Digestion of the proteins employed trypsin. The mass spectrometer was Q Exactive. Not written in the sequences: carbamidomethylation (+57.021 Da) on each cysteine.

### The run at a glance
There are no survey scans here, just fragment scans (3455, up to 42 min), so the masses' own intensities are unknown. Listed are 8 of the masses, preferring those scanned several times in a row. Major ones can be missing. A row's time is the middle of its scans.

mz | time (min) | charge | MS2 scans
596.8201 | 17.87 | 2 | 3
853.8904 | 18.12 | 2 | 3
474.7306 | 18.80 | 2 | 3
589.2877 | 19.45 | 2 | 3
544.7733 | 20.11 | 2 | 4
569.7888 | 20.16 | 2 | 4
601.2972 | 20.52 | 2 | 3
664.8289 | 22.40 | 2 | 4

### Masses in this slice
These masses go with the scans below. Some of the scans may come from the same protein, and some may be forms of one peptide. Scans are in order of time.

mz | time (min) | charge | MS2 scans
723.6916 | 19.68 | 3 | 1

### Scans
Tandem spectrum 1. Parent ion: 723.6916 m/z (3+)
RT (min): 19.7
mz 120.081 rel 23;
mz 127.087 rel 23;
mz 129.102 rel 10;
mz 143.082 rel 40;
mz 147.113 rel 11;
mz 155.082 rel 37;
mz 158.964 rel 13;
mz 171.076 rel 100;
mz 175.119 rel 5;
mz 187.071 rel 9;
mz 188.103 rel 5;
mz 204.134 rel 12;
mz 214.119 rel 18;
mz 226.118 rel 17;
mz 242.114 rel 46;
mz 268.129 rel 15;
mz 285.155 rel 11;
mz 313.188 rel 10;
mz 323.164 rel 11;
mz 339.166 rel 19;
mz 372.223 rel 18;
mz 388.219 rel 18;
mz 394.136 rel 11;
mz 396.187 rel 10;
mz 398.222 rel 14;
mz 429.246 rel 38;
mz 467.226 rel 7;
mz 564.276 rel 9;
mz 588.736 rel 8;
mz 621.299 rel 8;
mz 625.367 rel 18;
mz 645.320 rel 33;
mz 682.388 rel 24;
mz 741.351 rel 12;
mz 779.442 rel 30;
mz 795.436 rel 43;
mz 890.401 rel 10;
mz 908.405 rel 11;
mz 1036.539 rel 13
Assignments: 129.102 y1-H2O, 147.113 y1, 187.071 b2, 204.134 y2, 226.118 internal-PGA, 242.114 internal-GPS, 268.129 internal-P(ox)GP, 313.188 y7 2+, 339.166 internal-PSGP, 372.223 y4, 396.187 internal-PGAP(ox)G, 398.222 y9 2+, 429.246 y5, 467.226 internal-PGAP(ox)GA, 625.367 y7, 682.388 y8, 795.436 y9, 890.401 b11-H2O, 908.405 b11, 1036.539 y12
Shortlist:
1. GETGPSGPPGAPGAP(ox)GAP(ox)GPVGPAGK [speculative, 35%]

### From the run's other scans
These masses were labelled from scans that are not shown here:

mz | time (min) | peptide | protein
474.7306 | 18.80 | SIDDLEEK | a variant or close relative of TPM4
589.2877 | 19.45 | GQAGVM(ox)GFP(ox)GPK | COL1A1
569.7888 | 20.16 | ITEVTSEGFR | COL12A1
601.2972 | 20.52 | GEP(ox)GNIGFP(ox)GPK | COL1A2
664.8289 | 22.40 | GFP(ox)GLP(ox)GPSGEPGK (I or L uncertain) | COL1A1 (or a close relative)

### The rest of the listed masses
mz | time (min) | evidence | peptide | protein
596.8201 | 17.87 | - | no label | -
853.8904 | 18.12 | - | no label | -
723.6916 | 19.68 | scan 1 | GETGPSGPPGAPGAP(ox)GAP(ox)GPVGPAGK (only a guess) | -
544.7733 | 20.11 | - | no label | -